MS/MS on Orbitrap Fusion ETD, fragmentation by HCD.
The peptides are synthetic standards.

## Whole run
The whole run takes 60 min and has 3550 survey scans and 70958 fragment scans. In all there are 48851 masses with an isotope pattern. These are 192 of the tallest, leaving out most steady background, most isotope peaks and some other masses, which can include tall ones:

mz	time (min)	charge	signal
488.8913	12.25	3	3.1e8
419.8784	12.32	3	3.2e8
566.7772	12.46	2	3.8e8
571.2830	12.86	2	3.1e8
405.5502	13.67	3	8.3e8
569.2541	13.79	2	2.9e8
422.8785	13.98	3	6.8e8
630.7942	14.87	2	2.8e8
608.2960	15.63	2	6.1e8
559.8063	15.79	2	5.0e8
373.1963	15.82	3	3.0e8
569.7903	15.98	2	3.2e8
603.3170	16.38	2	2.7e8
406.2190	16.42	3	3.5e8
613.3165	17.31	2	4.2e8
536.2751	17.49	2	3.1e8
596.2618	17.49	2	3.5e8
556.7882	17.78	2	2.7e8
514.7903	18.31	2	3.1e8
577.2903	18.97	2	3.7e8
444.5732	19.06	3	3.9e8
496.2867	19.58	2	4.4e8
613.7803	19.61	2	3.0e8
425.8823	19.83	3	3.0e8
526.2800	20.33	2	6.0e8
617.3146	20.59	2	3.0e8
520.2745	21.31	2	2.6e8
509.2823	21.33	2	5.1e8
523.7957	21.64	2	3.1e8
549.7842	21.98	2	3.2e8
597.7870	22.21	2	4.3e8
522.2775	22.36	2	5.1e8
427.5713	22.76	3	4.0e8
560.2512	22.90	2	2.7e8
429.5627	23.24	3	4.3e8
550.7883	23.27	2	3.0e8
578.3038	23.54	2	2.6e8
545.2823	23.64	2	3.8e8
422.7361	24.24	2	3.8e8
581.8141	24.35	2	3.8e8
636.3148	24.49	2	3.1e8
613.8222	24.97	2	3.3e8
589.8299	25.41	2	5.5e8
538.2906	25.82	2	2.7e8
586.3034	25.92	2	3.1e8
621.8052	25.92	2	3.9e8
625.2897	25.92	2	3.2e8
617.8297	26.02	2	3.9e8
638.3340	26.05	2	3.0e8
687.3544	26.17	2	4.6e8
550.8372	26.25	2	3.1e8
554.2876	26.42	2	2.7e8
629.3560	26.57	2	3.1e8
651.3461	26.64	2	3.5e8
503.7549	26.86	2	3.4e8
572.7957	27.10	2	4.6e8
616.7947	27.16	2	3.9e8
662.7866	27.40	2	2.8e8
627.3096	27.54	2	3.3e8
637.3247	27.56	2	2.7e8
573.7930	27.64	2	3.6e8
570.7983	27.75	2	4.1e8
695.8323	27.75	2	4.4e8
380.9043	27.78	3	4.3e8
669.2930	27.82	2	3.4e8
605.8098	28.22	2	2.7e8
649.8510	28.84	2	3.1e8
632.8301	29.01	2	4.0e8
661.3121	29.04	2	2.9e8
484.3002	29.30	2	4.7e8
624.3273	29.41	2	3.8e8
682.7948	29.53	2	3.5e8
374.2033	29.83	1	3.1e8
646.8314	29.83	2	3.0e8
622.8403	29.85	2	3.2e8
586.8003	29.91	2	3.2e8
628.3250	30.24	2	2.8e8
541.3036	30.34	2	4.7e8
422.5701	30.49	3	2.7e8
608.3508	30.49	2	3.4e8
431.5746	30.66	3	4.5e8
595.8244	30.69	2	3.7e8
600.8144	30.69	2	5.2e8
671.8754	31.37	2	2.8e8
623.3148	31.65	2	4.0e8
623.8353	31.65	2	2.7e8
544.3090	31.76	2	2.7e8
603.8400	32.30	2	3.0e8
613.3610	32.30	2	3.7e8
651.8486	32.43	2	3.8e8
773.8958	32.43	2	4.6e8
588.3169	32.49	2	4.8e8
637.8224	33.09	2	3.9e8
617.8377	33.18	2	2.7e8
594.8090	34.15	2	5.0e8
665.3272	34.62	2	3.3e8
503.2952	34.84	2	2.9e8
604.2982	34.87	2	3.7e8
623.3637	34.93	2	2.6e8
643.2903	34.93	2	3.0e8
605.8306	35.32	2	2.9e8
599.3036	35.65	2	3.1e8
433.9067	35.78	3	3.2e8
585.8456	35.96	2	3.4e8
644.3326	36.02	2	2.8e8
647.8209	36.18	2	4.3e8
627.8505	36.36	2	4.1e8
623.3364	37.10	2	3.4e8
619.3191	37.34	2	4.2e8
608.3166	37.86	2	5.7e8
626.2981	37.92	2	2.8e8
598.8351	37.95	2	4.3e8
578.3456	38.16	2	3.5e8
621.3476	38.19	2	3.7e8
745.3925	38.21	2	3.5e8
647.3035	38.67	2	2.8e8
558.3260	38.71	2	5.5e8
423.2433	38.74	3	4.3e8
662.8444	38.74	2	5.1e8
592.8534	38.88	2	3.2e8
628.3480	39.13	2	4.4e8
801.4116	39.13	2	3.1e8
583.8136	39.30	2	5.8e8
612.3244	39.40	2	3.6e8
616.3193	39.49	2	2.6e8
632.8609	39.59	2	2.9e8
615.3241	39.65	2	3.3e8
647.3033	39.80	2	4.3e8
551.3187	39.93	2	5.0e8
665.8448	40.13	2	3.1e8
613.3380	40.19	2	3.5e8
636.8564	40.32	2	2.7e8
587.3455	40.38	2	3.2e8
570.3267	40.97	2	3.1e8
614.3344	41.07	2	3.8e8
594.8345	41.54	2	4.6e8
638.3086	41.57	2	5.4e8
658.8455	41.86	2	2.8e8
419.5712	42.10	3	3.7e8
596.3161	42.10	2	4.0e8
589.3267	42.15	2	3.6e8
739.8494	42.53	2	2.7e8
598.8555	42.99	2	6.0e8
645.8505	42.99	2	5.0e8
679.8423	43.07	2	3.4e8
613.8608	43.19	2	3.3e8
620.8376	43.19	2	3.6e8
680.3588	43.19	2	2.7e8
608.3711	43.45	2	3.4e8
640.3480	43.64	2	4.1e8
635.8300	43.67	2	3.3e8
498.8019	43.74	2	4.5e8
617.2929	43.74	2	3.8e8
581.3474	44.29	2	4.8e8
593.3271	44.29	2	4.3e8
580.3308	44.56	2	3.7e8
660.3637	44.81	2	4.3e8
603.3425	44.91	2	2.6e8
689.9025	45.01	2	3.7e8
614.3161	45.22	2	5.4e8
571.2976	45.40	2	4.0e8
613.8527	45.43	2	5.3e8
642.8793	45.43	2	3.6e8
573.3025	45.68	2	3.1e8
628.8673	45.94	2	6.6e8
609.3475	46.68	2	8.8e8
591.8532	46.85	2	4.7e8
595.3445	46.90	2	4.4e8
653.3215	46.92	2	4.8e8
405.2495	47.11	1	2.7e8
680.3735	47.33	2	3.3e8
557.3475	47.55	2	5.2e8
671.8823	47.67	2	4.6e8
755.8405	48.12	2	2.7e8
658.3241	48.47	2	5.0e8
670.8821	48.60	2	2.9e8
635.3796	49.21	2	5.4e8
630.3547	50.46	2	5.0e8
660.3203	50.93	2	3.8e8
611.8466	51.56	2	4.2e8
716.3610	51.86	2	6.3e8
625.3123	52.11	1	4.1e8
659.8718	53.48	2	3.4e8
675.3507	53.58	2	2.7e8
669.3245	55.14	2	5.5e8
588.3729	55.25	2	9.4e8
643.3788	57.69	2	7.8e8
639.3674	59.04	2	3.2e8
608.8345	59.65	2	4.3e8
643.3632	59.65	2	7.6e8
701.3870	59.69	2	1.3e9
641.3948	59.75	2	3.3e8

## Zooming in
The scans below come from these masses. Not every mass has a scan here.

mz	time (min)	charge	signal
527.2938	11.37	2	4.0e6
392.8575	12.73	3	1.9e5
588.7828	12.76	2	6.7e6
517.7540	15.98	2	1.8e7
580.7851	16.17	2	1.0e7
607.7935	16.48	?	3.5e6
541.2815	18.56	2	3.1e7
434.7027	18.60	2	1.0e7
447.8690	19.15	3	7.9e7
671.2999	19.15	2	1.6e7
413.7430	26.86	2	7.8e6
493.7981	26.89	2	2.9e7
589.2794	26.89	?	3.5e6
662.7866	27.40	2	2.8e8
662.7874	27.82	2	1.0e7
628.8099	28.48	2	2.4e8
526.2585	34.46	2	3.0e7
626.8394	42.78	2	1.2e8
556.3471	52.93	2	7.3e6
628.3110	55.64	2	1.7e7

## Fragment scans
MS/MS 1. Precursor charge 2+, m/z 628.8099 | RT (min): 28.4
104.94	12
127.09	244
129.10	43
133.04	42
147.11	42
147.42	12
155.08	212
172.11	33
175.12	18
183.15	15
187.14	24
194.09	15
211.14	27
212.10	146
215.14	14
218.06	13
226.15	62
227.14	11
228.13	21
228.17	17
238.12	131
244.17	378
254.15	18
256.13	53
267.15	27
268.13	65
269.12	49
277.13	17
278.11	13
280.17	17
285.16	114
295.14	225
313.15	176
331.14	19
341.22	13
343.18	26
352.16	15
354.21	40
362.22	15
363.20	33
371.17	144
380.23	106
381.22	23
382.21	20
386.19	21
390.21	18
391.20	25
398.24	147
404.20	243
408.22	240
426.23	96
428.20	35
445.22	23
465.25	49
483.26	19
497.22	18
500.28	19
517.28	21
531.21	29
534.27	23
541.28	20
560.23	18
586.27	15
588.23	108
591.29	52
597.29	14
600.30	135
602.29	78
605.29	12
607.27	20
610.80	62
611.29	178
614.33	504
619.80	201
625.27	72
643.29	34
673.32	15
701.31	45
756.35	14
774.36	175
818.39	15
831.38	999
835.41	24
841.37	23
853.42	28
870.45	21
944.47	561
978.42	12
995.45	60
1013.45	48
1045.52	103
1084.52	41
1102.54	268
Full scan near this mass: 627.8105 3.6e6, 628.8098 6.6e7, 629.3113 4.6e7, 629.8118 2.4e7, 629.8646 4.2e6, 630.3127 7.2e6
Identified fragments: 147.11 = y1, 244.17 = y2, 404.20 = y3, 517.28 = y4, 614.33 = y5, 774.36 = y6, 831.38 = y7, 944.47 = y8, 1045.52 = y9, 1102.54 = y10, 600.30 = y11(2+), 155.08 = b2, 212.10 = b3, 313.15 = b4, 426.23 = b5, 483.26 = b6, 643.29 = b7, 853.42 = b9, 1013.45 = b10, 129.10 = y1-18, 226.15 = y2-18, 227.14 = y2-17, 386.19 = y3-18, 1084.52 = y10-18, 591.29 = y11-18(2+), 194.09 = b3-18, 295.14 = b4-18, 408.22 = b5-18, 465.25 = b6-18, 625.27 = b7-18, 835.41 = b9-18, 995.45 = b10-18, 127.09 = a2, 285.16 = a4, 398.24 = a5, 619.80 = p-18(2+), 183.15 = internal PL-28, 187.14 = internal TL-28, 211.14 = internal PL, 215.14 = internal TL, 218.06 = internal GC(+57.02), 238.12 = internal PGT-18, 256.13 = internal PGT, 331.14 = internal LGC(+57.02), 371.17 = internal C(+57.02)PL, 428.20 = internal LGC(+57.02)P, 531.21 = internal C(+57.02)PLC(+57.02), 586.27 = internal PGTLGC(+57.02), 133.04 = imm(C(cam))
ID: GPGTLGC(+57.02)PLC(+57.02)PK (near certain, 99%)

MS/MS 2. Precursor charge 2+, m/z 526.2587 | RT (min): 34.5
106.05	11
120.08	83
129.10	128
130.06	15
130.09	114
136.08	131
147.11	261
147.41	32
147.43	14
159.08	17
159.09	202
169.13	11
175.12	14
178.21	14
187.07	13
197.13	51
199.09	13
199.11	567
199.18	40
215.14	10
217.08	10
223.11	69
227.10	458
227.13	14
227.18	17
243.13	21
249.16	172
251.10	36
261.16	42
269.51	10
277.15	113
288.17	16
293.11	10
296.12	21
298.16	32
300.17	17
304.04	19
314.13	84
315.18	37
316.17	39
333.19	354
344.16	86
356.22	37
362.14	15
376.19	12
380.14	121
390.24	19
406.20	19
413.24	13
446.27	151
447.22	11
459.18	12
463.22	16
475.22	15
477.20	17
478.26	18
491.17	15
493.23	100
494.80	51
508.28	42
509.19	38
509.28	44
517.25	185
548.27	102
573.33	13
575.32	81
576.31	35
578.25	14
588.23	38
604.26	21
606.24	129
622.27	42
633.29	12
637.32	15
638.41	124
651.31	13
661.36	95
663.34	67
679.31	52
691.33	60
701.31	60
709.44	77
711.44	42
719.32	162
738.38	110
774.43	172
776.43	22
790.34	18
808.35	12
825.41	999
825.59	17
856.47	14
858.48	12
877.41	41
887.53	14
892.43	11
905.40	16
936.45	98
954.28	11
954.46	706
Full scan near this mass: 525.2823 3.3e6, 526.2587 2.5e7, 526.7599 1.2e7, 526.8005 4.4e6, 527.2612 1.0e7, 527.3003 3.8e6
Identified fragments: 147.11 = y1, 333.19 = y2, 446.27 = y3, 575.32 = y4, 738.38 = y5, 825.41 = y6, 954.46 = y7, 227.10 = b2, 314.13 = b3, 477.20 = b4, 606.24 = b5, 719.32 = b6, 905.40 = b7, 129.10 = y1-18, 130.09 = y1-17, 315.18 = y2-18, 316.17 = y2-17, 936.45 = y7-18, 296.12 = b3-18, 459.18 = b4-18, 588.23 = b5-18, 701.31 = b6-18, 199.11 = a2, 578.25 = a5, 691.33 = a6, 877.41 = a7, 517.25 = p-18(2+), 215.14 = internal EL-28, 217.08 = internal ES, 223.11 = internal SY-28, 243.13 = internal EL, 251.10 = internal SY, 293.11 = internal YE, 300.17 = internal LW, 362.14 = internal ESY-18, 380.14 = internal ESY, 406.20 = internal YEL, 493.23 = internal SYEL, 509.19 = internal ESYE, 136.08 = imm(Y), 159.09 = imm(W), 576.31 = y4 13C
ID: PESYELWK (near certain, 99%)

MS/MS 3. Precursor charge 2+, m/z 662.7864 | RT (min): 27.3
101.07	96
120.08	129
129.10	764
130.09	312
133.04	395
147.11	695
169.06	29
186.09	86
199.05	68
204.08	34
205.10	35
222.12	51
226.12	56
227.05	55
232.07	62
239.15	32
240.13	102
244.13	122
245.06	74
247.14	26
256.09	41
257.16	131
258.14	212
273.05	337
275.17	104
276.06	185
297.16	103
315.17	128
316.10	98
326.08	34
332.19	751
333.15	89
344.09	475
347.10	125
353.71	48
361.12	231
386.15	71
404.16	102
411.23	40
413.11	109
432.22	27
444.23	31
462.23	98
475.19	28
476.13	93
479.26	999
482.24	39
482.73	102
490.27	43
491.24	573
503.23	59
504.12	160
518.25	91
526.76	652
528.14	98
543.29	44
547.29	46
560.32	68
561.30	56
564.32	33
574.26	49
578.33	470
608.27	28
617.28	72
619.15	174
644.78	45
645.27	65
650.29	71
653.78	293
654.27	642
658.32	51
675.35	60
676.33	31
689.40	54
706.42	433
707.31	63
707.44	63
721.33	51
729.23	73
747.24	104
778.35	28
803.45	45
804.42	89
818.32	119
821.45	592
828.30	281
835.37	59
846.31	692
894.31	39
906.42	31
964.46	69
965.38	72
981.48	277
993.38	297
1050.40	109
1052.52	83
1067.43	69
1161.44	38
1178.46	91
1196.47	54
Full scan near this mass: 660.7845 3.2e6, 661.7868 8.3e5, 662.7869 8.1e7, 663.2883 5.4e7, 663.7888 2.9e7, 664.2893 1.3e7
Identified fragments: 147.11 = y1, 275.17 = y2, 332.19 = y3, 479.26 = y4, 578.33 = y5, 706.42 = y6, 353.71 = y6(2+), 821.45 = y7, 411.23 = y7(2+), 981.48 = y8, 491.24 = y8(2+), 1052.52 = y9, 526.76 = y9(2+), 273.05 = b2, 344.09 = b3, 504.12 = b4, 619.15 = b5, 747.24 = b6, 846.31 = b7, 993.38 = b8, 1050.40 = b9, 1178.46 = b10, 129.10 = y1-18, 130.09 = y1-17, 257.16 = y2-18, 258.14 = y2-17, 315.17 = y3-17, 462.23 = y4-17, 561.30 = y5-17, 689.40 = y6-17, 803.45 = y7-18, 804.42 = y7-17, 964.46 = y8-17, 482.24 = y8-18(2+), 482.73 = y8-17(2+), 518.25 = y9-17(2+), 326.08 = b3-18, 729.23 = b6-18, 828.30 = b7-18, 245.06 = a2, 316.10 = a3, 476.13 = a4, 818.32 = a7, 965.38 = a8, 653.78 = p-18(2+), 654.27 = p-17(2+), 186.09 = internal GQ, 204.08 = internal AC(+57.02)-28, 205.10 = internal FG, 232.07 = internal AC(+57.02), 244.13 = internal DK, 247.14 = internal VF, 276.06 = internal C(+57.02)D, 333.15 = internal FGQ, 347.10 = internal AC(+57.02)D, 361.12 = internal EAC(+57.02), 404.16 = internal C(+57.02)DK, 432.22 = internal VFGQ, 475.19 = internal AC(+57.02)DK, 490.27 = internal DKVF, 503.23 = internal C(+57.02)DKV, 101.07 = imm(Q), 120.08 = imm(F), 133.04 = imm(C(cam)), 707.44 = y6 13C
ID: C(+39.99)EAC(+57.02)DKVFGQK (likely, 75%)

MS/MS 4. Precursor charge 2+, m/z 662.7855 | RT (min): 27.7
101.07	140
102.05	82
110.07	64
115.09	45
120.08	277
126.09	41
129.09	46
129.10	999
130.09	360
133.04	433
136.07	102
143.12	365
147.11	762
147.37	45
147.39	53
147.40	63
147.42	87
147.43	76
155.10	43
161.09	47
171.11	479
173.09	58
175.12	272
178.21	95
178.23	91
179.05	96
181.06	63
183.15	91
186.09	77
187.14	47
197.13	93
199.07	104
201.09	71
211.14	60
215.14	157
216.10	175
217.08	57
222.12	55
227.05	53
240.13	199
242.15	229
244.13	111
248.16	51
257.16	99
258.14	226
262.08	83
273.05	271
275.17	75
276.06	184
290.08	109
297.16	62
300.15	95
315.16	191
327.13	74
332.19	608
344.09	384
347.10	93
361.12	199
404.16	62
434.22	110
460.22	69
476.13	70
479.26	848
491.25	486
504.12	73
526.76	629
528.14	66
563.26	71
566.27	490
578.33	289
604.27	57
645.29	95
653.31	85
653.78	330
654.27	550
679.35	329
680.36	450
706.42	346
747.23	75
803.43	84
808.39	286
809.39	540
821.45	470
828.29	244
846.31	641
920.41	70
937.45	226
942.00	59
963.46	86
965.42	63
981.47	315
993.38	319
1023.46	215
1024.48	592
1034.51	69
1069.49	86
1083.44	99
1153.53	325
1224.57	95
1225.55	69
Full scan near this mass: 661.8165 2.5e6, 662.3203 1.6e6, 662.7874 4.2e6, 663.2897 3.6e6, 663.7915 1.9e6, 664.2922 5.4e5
Identified fragments: 147.11 = y1, 275.17 = y2, 332.19 = y3, 479.26 = y4, 578.33 = y5, 706.42 = y6, 821.45 = y7, 981.47 = y8, 491.25 = y8(2+), 526.76 = y9(2+), 273.05 = b2, 344.09 = b3, 504.12 = b4, 747.23 = b6, 846.31 = b7, 993.38 = b8, 129.10 = y1-18, 130.09 = y1-17, 257.16 = y2-18, 258.14 = y2-17, 315.16 = y3-17, 803.43 = y7-18, 963.46 = y8-18, 1034.51 = y9-18, 828.29 = b7-18, 476.13 = a4, 653.78 = p-18(2+), 654.27 = p-17(2+), 173.09 = internal EA-28, 186.09 = internal GQ, 201.09 = internal EA, 244.13 = internal DK, 276.06 = internal C(+57.02)D, 347.10 = internal AC(+57.02)D, 361.12 = internal EAC(+57.02), 404.16 = internal C(+57.02)DK, 101.07 = imm(Q), 102.05 = imm(E), 120.08 = imm(F), 133.04 = imm(C(cam))
ID: C(+39.99)EAC(+57.02)DKVFGQK (likely, 75%)

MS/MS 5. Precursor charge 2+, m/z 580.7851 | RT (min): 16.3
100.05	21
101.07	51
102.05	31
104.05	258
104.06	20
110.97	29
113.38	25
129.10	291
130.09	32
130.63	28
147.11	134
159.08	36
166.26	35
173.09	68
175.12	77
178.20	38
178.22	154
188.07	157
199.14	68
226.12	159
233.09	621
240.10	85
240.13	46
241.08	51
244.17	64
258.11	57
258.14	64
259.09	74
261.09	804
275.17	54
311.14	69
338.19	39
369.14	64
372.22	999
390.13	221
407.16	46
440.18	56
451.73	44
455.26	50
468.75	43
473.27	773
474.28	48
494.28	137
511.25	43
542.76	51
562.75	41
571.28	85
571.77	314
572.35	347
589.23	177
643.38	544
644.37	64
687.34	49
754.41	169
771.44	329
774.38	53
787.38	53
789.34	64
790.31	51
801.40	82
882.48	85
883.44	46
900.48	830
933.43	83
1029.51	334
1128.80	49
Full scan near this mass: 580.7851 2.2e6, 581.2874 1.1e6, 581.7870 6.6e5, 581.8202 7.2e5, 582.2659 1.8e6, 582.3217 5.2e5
Identified fragments: 147.11 = y1, 275.17 = y2, 372.22 = y3, 473.27 = y4, 643.38 = y6, 771.44 = y7, 900.48 = y8, 1029.51 = y9, 261.09 = b2, 390.13 = b3, 589.23 = b5, 789.34 = b7, 129.10 = y1-18, 130.09 = y1-17, 258.14 = y2-17, 455.26 = y4-18, 754.41 = y7-17, 233.09 = a2, 571.77 = p-18(2+), 226.12 = internal PQ, 240.10 = internal EQ-18, 241.08 = internal EE-18, 258.11 = internal EQ, 259.09 = internal EE, 101.07 = imm(Q), 102.05 = imm(E), 104.05 = imm(M), 474.28 = y4 13C, 644.37 = y6 13C
ID: MEEQAVTPQK (near certain, 99%)

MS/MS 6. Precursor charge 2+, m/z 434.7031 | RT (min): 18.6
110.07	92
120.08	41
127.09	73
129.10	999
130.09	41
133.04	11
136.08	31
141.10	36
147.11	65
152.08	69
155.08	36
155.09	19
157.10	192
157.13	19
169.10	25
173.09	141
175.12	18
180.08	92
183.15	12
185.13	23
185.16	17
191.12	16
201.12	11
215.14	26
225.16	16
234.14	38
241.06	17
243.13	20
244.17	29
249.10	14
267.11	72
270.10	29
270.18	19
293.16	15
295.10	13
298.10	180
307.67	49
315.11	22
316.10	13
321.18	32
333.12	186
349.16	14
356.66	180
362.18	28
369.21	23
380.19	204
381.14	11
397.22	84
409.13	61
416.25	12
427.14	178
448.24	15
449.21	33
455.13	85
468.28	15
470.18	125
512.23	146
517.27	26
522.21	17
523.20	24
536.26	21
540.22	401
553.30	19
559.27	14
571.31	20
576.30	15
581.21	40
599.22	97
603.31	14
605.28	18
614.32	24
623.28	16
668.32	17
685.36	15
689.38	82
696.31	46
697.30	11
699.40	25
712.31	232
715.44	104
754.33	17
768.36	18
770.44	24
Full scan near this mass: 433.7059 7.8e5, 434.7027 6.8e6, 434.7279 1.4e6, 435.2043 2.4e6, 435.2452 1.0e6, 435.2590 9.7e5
Identified fragments: 173.09 = y2, 333.12 = y3, 470.18 = y4, 599.22 = y5, 712.31 = y6, 356.66 = y6(2+), 157.10 = b2, 270.18 = b3, 696.31 = b6, 155.08 = y2-18, 315.11 = y3-18, 581.21 = y5-18, 129.10 = a2, 668.32 = a6, 215.14 = internal LE-28, 243.13 = internal LE, 249.10 = internal EH-18, 267.11 = internal EH, 270.10 = internal HC(+57.02)-28, 298.10 = internal HC(+57.02), 362.18 = internal LEH-18, 380.19 = internal LEH, 409.13 = internal EHC(+57.02)-18, 427.14 = internal EHC(+57.02), 540.22 = internal LEHC(+57.02), 110.07 = imm(H), 133.04 = imm(C(cam))
ID: GVLEHC(+57.02)PG (near certain, 99%)

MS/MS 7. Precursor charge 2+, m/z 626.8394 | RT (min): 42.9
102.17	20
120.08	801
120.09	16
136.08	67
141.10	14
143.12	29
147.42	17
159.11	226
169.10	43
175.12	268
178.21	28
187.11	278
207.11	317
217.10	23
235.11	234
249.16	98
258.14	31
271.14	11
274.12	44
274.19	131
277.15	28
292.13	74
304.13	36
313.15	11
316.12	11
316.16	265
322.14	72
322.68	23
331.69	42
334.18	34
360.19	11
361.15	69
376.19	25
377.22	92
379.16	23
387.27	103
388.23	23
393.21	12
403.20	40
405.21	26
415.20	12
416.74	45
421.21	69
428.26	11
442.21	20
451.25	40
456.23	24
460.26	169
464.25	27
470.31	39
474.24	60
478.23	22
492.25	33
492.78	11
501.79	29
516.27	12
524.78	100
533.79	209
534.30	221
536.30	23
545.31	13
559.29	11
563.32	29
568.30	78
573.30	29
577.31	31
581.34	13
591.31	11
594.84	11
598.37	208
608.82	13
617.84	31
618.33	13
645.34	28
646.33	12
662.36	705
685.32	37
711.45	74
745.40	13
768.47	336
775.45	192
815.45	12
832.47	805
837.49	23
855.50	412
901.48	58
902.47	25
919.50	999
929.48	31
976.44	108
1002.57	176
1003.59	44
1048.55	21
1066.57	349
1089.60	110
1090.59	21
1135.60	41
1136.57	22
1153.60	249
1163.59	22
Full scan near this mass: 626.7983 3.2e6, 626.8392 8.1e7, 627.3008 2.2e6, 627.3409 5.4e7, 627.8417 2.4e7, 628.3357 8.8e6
Identified fragments: 175.12 = y1, 274.19 = y2, 387.27 = y3, 534.30 = y4, 662.36 = y5, 331.69 = y5(2+), 775.45 = y6, 388.23 = y6(2+), 832.47 = y7, 416.74 = y7(2+), 919.50 = y8, 460.26 = y8(2+), 1066.57 = y9, 533.79 = y9(2+), 1153.60 = y10, 577.31 = y10(2+), 187.11 = b2, 334.18 = b3, 421.21 = b4, 478.23 = b5, 591.31 = b6, 470.31 = y4-64, 598.37 = y5-64, 645.34 = y5-17, 711.45 = y6-64, 768.47 = y7-64, 815.45 = y7-17, 855.50 = y8-64, 901.48 = y8-18, 902.47 = y8-17, 428.26 = y8-64(2+), 451.25 = y8-18(2+), 1002.57 = y9-64, 501.79 = y9-64(2+), 524.78 = y9-18(2+), 1089.60 = y10-64, 1136.57 = y10-17, 545.31 = y10-64(2+), 568.30 = y10-18(2+), 169.10 = b2-18, 316.16 = b3-18, 403.20 = b4-18, 573.30 = b6-18, 159.11 = a2, 393.21 = a4, 563.32 = a6, 594.84 = p-64(2+), 617.84 = p-18(2+), 618.33 = p-17(2+), 207.11 = internal SF-28, 217.10 = internal SF-18, 235.11 = internal SF, 258.14 = internal SGI, 274.12 = internal FSG-18, 292.13 = internal FSG, 304.13 = internal SFS-18, 322.14 = internal SFS, 360.19 = internal M(+15.99)LV, 379.16 = internal SFSG, 405.21 = internal FSGI, 120.08 = imm(F), 1003.59 = y9-64 13C
ID: VSFSGIQM(+15.99)LVR (near certain, 99%)

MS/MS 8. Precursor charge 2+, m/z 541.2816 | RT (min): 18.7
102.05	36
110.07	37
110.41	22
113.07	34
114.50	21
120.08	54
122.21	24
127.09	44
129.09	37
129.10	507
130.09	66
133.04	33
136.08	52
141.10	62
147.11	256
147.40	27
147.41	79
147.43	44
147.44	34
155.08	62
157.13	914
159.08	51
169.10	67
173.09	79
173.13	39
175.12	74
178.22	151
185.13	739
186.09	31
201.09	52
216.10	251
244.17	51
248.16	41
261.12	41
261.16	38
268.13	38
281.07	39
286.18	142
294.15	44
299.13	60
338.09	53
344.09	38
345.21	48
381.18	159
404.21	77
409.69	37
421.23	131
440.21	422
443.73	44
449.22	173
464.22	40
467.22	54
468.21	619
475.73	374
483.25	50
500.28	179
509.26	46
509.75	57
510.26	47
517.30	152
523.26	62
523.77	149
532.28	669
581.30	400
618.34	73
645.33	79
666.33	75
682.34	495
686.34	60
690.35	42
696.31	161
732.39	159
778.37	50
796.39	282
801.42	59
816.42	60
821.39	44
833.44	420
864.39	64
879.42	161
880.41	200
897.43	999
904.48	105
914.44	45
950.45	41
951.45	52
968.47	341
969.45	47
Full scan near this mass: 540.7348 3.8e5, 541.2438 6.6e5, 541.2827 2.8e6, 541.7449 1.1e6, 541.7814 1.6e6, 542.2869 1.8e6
Identified fragments: 147.11 = y1, 294.15 = y2, 381.18 = y3, 468.21 = y4, 581.30 = y5, 682.34 = y6, 796.39 = y7, 897.43 = y8, 449.22 = y8(2+), 968.47 = y9, 185.13 = b2, 286.18 = b3, 129.10 = y1-18, 130.09 = y1-17, 404.21 = y4-64, 517.30 = y5-64, 618.34 = y6-64, 732.39 = y7-64, 833.44 = y8-64, 879.42 = y8-18, 880.41 = y8-17, 440.21 = y8-18(2+), 904.48 = y9-64, 951.45 = y9-17, 475.73 = y9-18(2+), 483.25 = b5-18, 157.13 = a2, 532.28 = p-18(2+), 155.08 = internal AT-18, 173.09 = internal AT, 216.10 = internal TN
ID: LATNTLSSM(+15.99)K (near certain, 99%)

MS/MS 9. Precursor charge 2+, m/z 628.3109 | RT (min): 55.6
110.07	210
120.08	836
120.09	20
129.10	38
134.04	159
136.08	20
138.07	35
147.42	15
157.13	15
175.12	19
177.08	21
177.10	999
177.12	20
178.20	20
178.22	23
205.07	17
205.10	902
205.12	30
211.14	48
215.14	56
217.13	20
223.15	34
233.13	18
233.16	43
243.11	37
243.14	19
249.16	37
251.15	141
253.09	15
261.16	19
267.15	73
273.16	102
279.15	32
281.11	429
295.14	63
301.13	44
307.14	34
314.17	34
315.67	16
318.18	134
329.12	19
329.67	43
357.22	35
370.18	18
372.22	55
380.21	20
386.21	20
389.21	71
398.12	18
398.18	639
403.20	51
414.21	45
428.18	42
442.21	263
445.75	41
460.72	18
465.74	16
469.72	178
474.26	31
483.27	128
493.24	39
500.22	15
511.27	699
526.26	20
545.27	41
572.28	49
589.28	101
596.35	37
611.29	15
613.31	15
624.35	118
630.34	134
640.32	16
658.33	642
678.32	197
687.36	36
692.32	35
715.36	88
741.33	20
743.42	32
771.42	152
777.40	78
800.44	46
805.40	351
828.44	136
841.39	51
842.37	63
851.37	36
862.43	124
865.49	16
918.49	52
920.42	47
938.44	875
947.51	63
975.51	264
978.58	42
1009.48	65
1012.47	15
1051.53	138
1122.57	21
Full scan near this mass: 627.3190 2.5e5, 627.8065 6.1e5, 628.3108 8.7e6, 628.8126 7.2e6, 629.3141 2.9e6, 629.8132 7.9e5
Identified fragments: 134.04 = y1, 281.11 = y2, 428.18 = y3, 678.32 = y5, 841.39 = y6, 938.44 = y7, 469.72 = y7(2+), 1051.53 = y8, 526.26 = y8(2+), 205.10 = b2, 318.18 = b3, 715.36 = b6, 828.44 = b7, 975.51 = b8, 1122.57 = b9, 460.72 = y7-18(2+), 177.10 = a2, 687.36 = a6, 800.44 = a7, 947.51 = a8, 211.14 = internal LP, 223.15 = internal HI-28, 233.16 = internal FL-28, 251.15 = internal HI, 261.16 = internal FL, 267.15 = internal FF-28, 295.14 = internal FF, 301.13 = internal YH, 398.18 = internal PYH, 414.21 = internal YHI, 511.27 = internal LPYH, 658.33 = internal PYHIF, 805.40 = internal PYHIFF, 110.07 = imm(H), 120.08 = imm(F), 136.08 = imm(Y)
ID: GFLPYHIFFD (near certain, 99%)

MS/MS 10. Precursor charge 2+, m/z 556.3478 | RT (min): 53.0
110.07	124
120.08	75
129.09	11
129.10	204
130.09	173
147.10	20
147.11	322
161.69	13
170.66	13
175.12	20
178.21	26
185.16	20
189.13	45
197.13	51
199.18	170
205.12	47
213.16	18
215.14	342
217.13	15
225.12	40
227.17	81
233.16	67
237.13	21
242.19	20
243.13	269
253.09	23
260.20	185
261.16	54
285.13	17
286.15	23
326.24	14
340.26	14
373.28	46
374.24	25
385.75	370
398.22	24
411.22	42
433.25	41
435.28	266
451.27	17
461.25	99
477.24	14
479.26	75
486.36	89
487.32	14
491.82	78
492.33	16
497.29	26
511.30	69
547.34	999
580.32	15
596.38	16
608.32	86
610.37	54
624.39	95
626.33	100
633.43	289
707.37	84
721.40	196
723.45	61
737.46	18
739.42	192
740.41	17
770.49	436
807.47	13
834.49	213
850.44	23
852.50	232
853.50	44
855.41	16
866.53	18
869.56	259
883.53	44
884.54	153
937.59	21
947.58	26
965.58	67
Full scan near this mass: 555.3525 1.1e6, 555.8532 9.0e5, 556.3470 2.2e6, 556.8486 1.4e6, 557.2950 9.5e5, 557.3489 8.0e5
Identified fragments: 147.11 = y1, 260.20 = y2, 373.28 = y3, 486.36 = y4, 633.43 = y5, 770.49 = y6, 385.75 = y6(2+), 869.56 = y7, 435.28 = y7(2+), 491.82 = y8(2+), 243.13 = b2, 479.26 = b4, 626.33 = b5, 739.42 = b6, 852.50 = b7, 965.58 = b8, 129.10 = y1-18, 130.09 = y1-17, 242.19 = y2-18, 225.12 = b2-18, 461.25 = b4-18, 608.32 = b5-18, 721.40 = b6-18, 834.49 = b7-18, 947.58 = b8-18, 215.14 = a2, 451.27 = a4, 937.59 = a8, 547.34 = p-18(2+), 185.16 = internal LV-28, 199.18 = internal LL-28, 213.16 = internal LV, 227.17 = internal LL, 233.16 = internal FL-28, 237.13 = internal VH, 261.16 = internal FL, 285.13 = internal HF, 340.26 = internal LLL, 374.24 = internal FLL, 398.22 = internal HFL, 487.32 = internal FLLL, 497.29 = internal LVHF, 511.30 = internal HFLL, 110.07 = imm(H), 120.08 = imm(F), 853.50 = b7 13C
ID: ELVHFLLLK (near certain, 99%)

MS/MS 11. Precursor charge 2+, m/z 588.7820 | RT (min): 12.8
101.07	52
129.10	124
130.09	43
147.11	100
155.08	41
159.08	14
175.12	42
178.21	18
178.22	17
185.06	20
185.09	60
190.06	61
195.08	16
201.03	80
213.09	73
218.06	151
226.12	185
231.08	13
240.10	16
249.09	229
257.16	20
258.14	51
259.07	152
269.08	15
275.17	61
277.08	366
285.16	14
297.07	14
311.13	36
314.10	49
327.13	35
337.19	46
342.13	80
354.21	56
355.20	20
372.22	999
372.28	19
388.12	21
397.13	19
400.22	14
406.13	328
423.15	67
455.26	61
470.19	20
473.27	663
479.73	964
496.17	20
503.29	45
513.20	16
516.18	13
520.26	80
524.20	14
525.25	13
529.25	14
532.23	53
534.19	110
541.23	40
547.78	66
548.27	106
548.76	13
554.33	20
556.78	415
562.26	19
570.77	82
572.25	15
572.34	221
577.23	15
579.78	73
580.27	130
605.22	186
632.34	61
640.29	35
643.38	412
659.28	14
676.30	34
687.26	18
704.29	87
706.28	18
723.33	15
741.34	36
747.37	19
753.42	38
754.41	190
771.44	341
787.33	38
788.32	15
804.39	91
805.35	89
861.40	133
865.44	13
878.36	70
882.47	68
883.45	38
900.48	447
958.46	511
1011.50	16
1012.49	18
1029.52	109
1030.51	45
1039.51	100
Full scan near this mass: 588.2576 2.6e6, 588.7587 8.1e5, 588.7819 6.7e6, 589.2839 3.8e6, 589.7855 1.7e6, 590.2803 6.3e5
Against scan 5, the neutral mass is about 15.99 Da heavier. The peaks in common include that scan's y1, y2, y3, y4, y6, y7, y8 and y9. Moved by the same mass: that scan's b2 to 277.08, b3 to 406.13, b5 to 605.22, b7 to 805.35.
Identified fragments: 147.11 = y1, 275.17 = y2, 372.22 = y3, 473.27 = y4, 572.34 = y5, 643.38 = y6, 771.44 = y7, 900.48 = y8, 1029.52 = y9, 277.08 = b2, 406.13 = b3, 534.19 = b4, 605.22 = b5, 704.29 = b6, 805.35 = b7, 129.10 = y1-18, 130.09 = y1-17, 257.16 = y2-18, 258.14 = y2-17, 354.21 = y3-18, 355.20 = y3-17, 455.26 = y4-18, 554.33 = y5-18, 753.42 = y7-18, 754.41 = y7-17, 882.47 = y8-18, 883.45 = y8-17, 1011.50 = y9-18, 1012.49 = y9-17, 213.09 = b2-64, 259.07 = b2-18, 342.13 = b3-64, 388.12 = b3-18, 470.19 = b4-64, 516.18 = b4-18, 541.23 = b5-64, 640.29 = b6-64, 687.26 = b6-17, 741.34 = b7-64, 787.33 = b7-18, 249.09 = a2, 577.23 = a5, 676.30 = a6, 556.78 = p-64(2+), 580.27 = p-17(2+), 226.12 = internal PQ, 400.22 = internal QAVT, 101.07 = imm(Q)
ID: M(+15.99)EEQAVTPQK (near certain, 99%)

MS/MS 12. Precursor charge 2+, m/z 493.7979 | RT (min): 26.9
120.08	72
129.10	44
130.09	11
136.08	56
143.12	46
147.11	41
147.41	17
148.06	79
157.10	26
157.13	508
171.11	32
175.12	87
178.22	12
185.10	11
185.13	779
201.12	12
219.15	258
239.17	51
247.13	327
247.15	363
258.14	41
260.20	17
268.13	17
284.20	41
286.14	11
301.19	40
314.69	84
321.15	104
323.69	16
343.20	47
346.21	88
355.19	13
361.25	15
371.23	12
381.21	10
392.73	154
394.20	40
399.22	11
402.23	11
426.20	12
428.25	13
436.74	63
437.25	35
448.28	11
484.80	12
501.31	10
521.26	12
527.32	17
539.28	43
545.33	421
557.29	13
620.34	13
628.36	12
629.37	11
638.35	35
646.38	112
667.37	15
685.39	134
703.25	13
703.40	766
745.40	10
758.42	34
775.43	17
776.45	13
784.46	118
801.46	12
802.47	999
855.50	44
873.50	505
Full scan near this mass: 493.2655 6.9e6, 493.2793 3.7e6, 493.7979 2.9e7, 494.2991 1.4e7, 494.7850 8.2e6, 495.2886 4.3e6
Identified fragments: 147.11 = y1, 260.20 = y2, 361.25 = y3, 448.28 = y4, 545.33 = y5, 646.38 = y6, 323.69 = y6(2+), 703.40 = y7, 802.47 = y8, 873.50 = y9, 185.13 = b2, 284.20 = b3, 129.10 = y1-18, 130.09 = y1-17, 527.32 = y5-18, 314.69 = y6-18(2+), 685.39 = y7-18, 343.20 = y7-18(2+), 784.46 = y8-18, 392.73 = y8-18(2+), 855.50 = y9-18, 428.25 = y9-18(2+), 157.13 = a2, 484.80 = p-18(2+), 143.12 = internal AV-28, 157.10 = internal VG, 171.11 = internal AV, 258.14 = internal VGT, 268.13 = internal TPS-18, 286.14 = internal TPS, 355.19 = internal VGTP, 399.22 = internal PSTL
ID: IAVGTPSTLK (near certain, 99%)

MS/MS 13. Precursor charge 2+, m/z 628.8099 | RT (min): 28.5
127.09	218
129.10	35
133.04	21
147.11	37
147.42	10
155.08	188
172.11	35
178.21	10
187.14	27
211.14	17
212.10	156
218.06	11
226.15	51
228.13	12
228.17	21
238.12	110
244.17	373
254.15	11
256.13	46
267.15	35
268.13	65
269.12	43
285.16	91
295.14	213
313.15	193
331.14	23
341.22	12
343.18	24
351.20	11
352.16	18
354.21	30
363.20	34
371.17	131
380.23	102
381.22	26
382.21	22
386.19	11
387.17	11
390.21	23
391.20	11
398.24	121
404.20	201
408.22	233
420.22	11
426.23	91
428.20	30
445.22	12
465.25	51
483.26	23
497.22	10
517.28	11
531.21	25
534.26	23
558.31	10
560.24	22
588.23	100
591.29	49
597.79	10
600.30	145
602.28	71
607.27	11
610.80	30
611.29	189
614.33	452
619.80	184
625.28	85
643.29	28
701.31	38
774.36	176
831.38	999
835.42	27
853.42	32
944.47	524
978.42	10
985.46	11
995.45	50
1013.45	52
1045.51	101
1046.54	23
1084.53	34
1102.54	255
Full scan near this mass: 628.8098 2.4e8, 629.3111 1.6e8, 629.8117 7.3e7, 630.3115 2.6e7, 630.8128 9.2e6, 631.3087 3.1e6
Same precursor as scan 1 and at about the same time. Recurring here: scan 1's y4, y5, y6, y7, y8, y9, y10 and y11(2+).
Identified fragments: 147.11 = y1, 244.17 = y2, 404.20 = y3, 517.28 = y4, 614.33 = y5, 774.36 = y6, 831.38 = y7, 944.47 = y8, 1045.51 = y9, 1102.54 = y10, 600.30 = y11(2+), 155.08 = b2, 212.10 = b3, 313.15 = b4, 426.23 = b5, 483.26 = b6, 643.29 = b7, 853.42 = b9, 1013.45 = b10, 129.10 = y1-18, 226.15 = y2-18, 386.19 = y3-18, 387.17 = y3-17, 1084.53 = y10-18, 591.29 = y11-18(2+), 295.14 = b4-18, 408.22 = b5-18, 465.25 = b6-18, 625.28 = b7-18, 835.42 = b9-18, 995.45 = b10-18, 127.09 = a2, 285.16 = a4, 398.24 = a5, 985.46 = a10, 619.80 = p-18(2+), 211.14 = internal PL, 218.06 = internal GC(+57.02), 238.12 = internal PGT-18, 256.13 = internal PGT, 331.14 = internal LGC(+57.02), 371.17 = internal C(+57.02)PL, 428.20 = internal LGC(+57.02)P, 531.21 = internal C(+57.02)PLC(+57.02), 133.04 = imm(C(cam))
ID: GPGTLGC(+57.02)PLC(+57.02)PK (near certain, 99%)

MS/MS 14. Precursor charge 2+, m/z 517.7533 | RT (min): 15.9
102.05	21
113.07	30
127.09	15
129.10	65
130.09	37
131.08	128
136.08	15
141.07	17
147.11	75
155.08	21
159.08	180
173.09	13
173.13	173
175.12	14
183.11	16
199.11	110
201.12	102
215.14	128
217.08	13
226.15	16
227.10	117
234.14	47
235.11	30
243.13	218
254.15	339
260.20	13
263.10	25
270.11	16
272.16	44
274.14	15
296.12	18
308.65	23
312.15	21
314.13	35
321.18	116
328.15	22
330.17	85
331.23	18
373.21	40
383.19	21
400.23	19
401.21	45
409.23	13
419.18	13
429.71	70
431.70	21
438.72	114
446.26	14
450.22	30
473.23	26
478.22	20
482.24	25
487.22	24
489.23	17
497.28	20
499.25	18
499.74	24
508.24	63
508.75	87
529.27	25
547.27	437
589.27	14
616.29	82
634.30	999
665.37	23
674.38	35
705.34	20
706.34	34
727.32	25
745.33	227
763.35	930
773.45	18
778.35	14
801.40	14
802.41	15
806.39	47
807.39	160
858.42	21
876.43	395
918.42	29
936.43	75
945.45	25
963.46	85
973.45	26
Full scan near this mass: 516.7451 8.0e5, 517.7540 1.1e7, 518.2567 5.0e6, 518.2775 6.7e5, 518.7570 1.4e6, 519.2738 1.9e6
Identified fragments: 147.11 = y1, 234.14 = y2, 321.18 = y3, 450.22 = y4, 547.27 = y5, 274.14 = y5(2+), 634.30 = y6, 763.35 = y7, 876.43 = y8, 438.72 = y8(2+), 963.46 = y9, 482.24 = y9(2+), 159.08 = b2, 272.16 = b3, 129.10 = y1-18, 130.09 = y1-17, 529.27 = y5-18, 616.29 = y6-18, 308.65 = y6-18(2+), 745.33 = y7-18, 858.42 = y8-18, 429.71 = y8-18(2+), 945.45 = y9-18, 473.23 = y9-18(2+), 141.07 = b2-18, 254.15 = b3-18, 383.19 = b4-18, 131.08 = a2, 508.75 = p-18(2+), 173.13 = internal SL-28, 183.11 = internal SL-18, 199.11 = internal PE-28, 201.12 = internal SL, 215.14 = internal LE-28, 217.08 = internal ES, 227.10 = internal PE, 243.13 = internal LE, 296.12 = internal ESP-18, 312.15 = internal SLE-18, 314.13 = internal ESP, 330.17 = internal SLE, 102.05 = imm(E)
ID: ASLESPESSK (near certain, 99%)

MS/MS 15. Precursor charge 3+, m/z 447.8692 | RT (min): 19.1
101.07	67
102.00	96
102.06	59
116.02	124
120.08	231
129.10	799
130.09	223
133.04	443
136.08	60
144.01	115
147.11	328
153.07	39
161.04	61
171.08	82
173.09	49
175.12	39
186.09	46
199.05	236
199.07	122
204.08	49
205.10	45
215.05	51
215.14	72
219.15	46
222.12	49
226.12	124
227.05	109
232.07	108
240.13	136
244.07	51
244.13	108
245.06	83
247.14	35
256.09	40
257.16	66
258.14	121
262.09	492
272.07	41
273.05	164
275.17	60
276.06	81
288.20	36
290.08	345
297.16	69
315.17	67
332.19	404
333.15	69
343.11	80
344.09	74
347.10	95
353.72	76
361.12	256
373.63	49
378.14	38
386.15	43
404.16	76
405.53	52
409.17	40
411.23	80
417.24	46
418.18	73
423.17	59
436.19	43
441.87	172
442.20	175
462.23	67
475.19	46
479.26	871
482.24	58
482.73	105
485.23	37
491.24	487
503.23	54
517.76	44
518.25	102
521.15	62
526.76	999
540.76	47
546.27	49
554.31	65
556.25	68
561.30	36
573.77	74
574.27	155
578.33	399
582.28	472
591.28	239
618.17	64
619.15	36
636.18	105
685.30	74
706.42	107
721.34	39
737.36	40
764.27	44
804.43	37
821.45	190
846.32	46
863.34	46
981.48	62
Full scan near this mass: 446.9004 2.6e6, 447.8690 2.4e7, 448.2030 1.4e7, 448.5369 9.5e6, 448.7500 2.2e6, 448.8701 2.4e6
Identified fragments: 147.11 = y1, 275.17 = y2, 332.19 = y3, 479.26 = y4, 240.13 = y4(2+), 578.33 = y5, 706.42 = y6, 353.72 = y6(2+), 821.45 = y7, 411.23 = y7(2+), 981.48 = y8, 491.24 = y8(2+), 526.76 = y9(2+), 591.28 = y10(2+), 290.08 = b2, 361.12 = b3, 521.15 = b4, 636.18 = b5, 764.27 = b6, 863.34 = b7, 129.10 = y1-18, 130.09 = y1-17, 257.16 = y2-18, 258.14 = y2-17, 315.17 = y3-17, 462.23 = y4-17, 561.30 = y5-17, 804.43 = y7-17, 482.24 = y8-18(2+), 482.73 = y8-17(2+), 517.76 = y9-18(2+), 518.25 = y9-17(2+), 582.28 = y10-18(2+), 272.07 = b2-18, 343.11 = b3-18, 618.17 = b5-18, 373.63 = b6-18(2+), 846.32 = b7-17, 423.17 = b7-18(2+), 133.04 = a1, 262.09 = a2, 441.87 = p-18(3+), 442.20 = p-17(3+), 186.09 = internal GQ, 204.08 = internal AC(+57.02)-28, 205.10 = internal FG, 219.15 = internal VF-28, 232.07 = internal AC(+57.02), 244.13 = internal DK, 247.14 = internal VF, 276.06 = internal C(+57.02)D, 333.15 = internal FGQ, 347.10 = internal AC(+57.02)D, 404.16 = internal C(+57.02)DK, 475.19 = internal AC(+57.02)DK, 503.23 = internal C(+57.02)DKV, 101.07 = imm(Q), 102.06 = imm(E), 120.08 = imm(F)
ID: C(+57.02)EAC(+57.02)DKVFGQK (near certain, 99%)

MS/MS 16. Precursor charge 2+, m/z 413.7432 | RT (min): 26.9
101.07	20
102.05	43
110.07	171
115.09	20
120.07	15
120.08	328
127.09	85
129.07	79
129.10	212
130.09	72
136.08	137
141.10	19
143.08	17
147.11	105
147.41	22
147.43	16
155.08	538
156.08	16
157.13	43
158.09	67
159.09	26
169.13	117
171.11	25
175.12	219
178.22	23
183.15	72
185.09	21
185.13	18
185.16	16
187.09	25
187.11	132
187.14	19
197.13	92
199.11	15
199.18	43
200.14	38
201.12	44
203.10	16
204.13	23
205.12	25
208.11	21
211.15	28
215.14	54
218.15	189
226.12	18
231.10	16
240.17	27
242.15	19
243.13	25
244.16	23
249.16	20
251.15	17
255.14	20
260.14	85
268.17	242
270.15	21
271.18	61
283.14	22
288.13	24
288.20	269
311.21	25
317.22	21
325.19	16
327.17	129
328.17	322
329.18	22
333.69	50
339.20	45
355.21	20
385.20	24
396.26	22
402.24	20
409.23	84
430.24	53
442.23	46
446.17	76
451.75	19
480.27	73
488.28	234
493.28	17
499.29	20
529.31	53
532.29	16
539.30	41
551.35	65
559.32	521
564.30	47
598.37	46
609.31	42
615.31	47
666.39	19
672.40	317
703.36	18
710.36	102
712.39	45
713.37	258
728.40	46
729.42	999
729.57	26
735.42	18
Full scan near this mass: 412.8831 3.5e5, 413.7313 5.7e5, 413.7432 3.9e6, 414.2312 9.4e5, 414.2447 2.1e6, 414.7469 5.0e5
Identified fragments: none made
ID: no reliable match

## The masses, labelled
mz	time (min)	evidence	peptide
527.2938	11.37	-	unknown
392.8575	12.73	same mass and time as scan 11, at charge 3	M(+15.99)EEQAVTPQK
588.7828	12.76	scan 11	M(+15.99)EEQAVTPQK
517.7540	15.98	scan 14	ASLESPESSK
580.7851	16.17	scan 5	MEEQAVTPQK
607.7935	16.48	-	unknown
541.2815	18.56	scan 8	LATNTLSSM(+15.99)K
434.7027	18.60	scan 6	GVLEHC(+57.02)PG
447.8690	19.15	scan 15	C(+57.02)EAC(+57.02)DKVFGQK
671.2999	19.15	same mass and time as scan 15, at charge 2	C(+57.02)EAC(+57.02)DKVFGQK
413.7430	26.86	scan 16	unknown
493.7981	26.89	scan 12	IAVGTPSTLK
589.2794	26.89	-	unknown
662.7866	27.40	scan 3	C(+39.99)EAC(+57.02)DKVFGQK (uncertain)
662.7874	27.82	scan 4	C(+39.99)EAC(+57.02)DKVFGQK (uncertain)
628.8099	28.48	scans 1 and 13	GPGTLGC(+57.02)PLC(+57.02)PK
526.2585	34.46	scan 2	PESYELWK
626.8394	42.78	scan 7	VSFSGIQM(+15.99)LVR
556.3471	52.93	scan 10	ELVHFLLLK
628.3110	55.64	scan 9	GFLPYHIFFD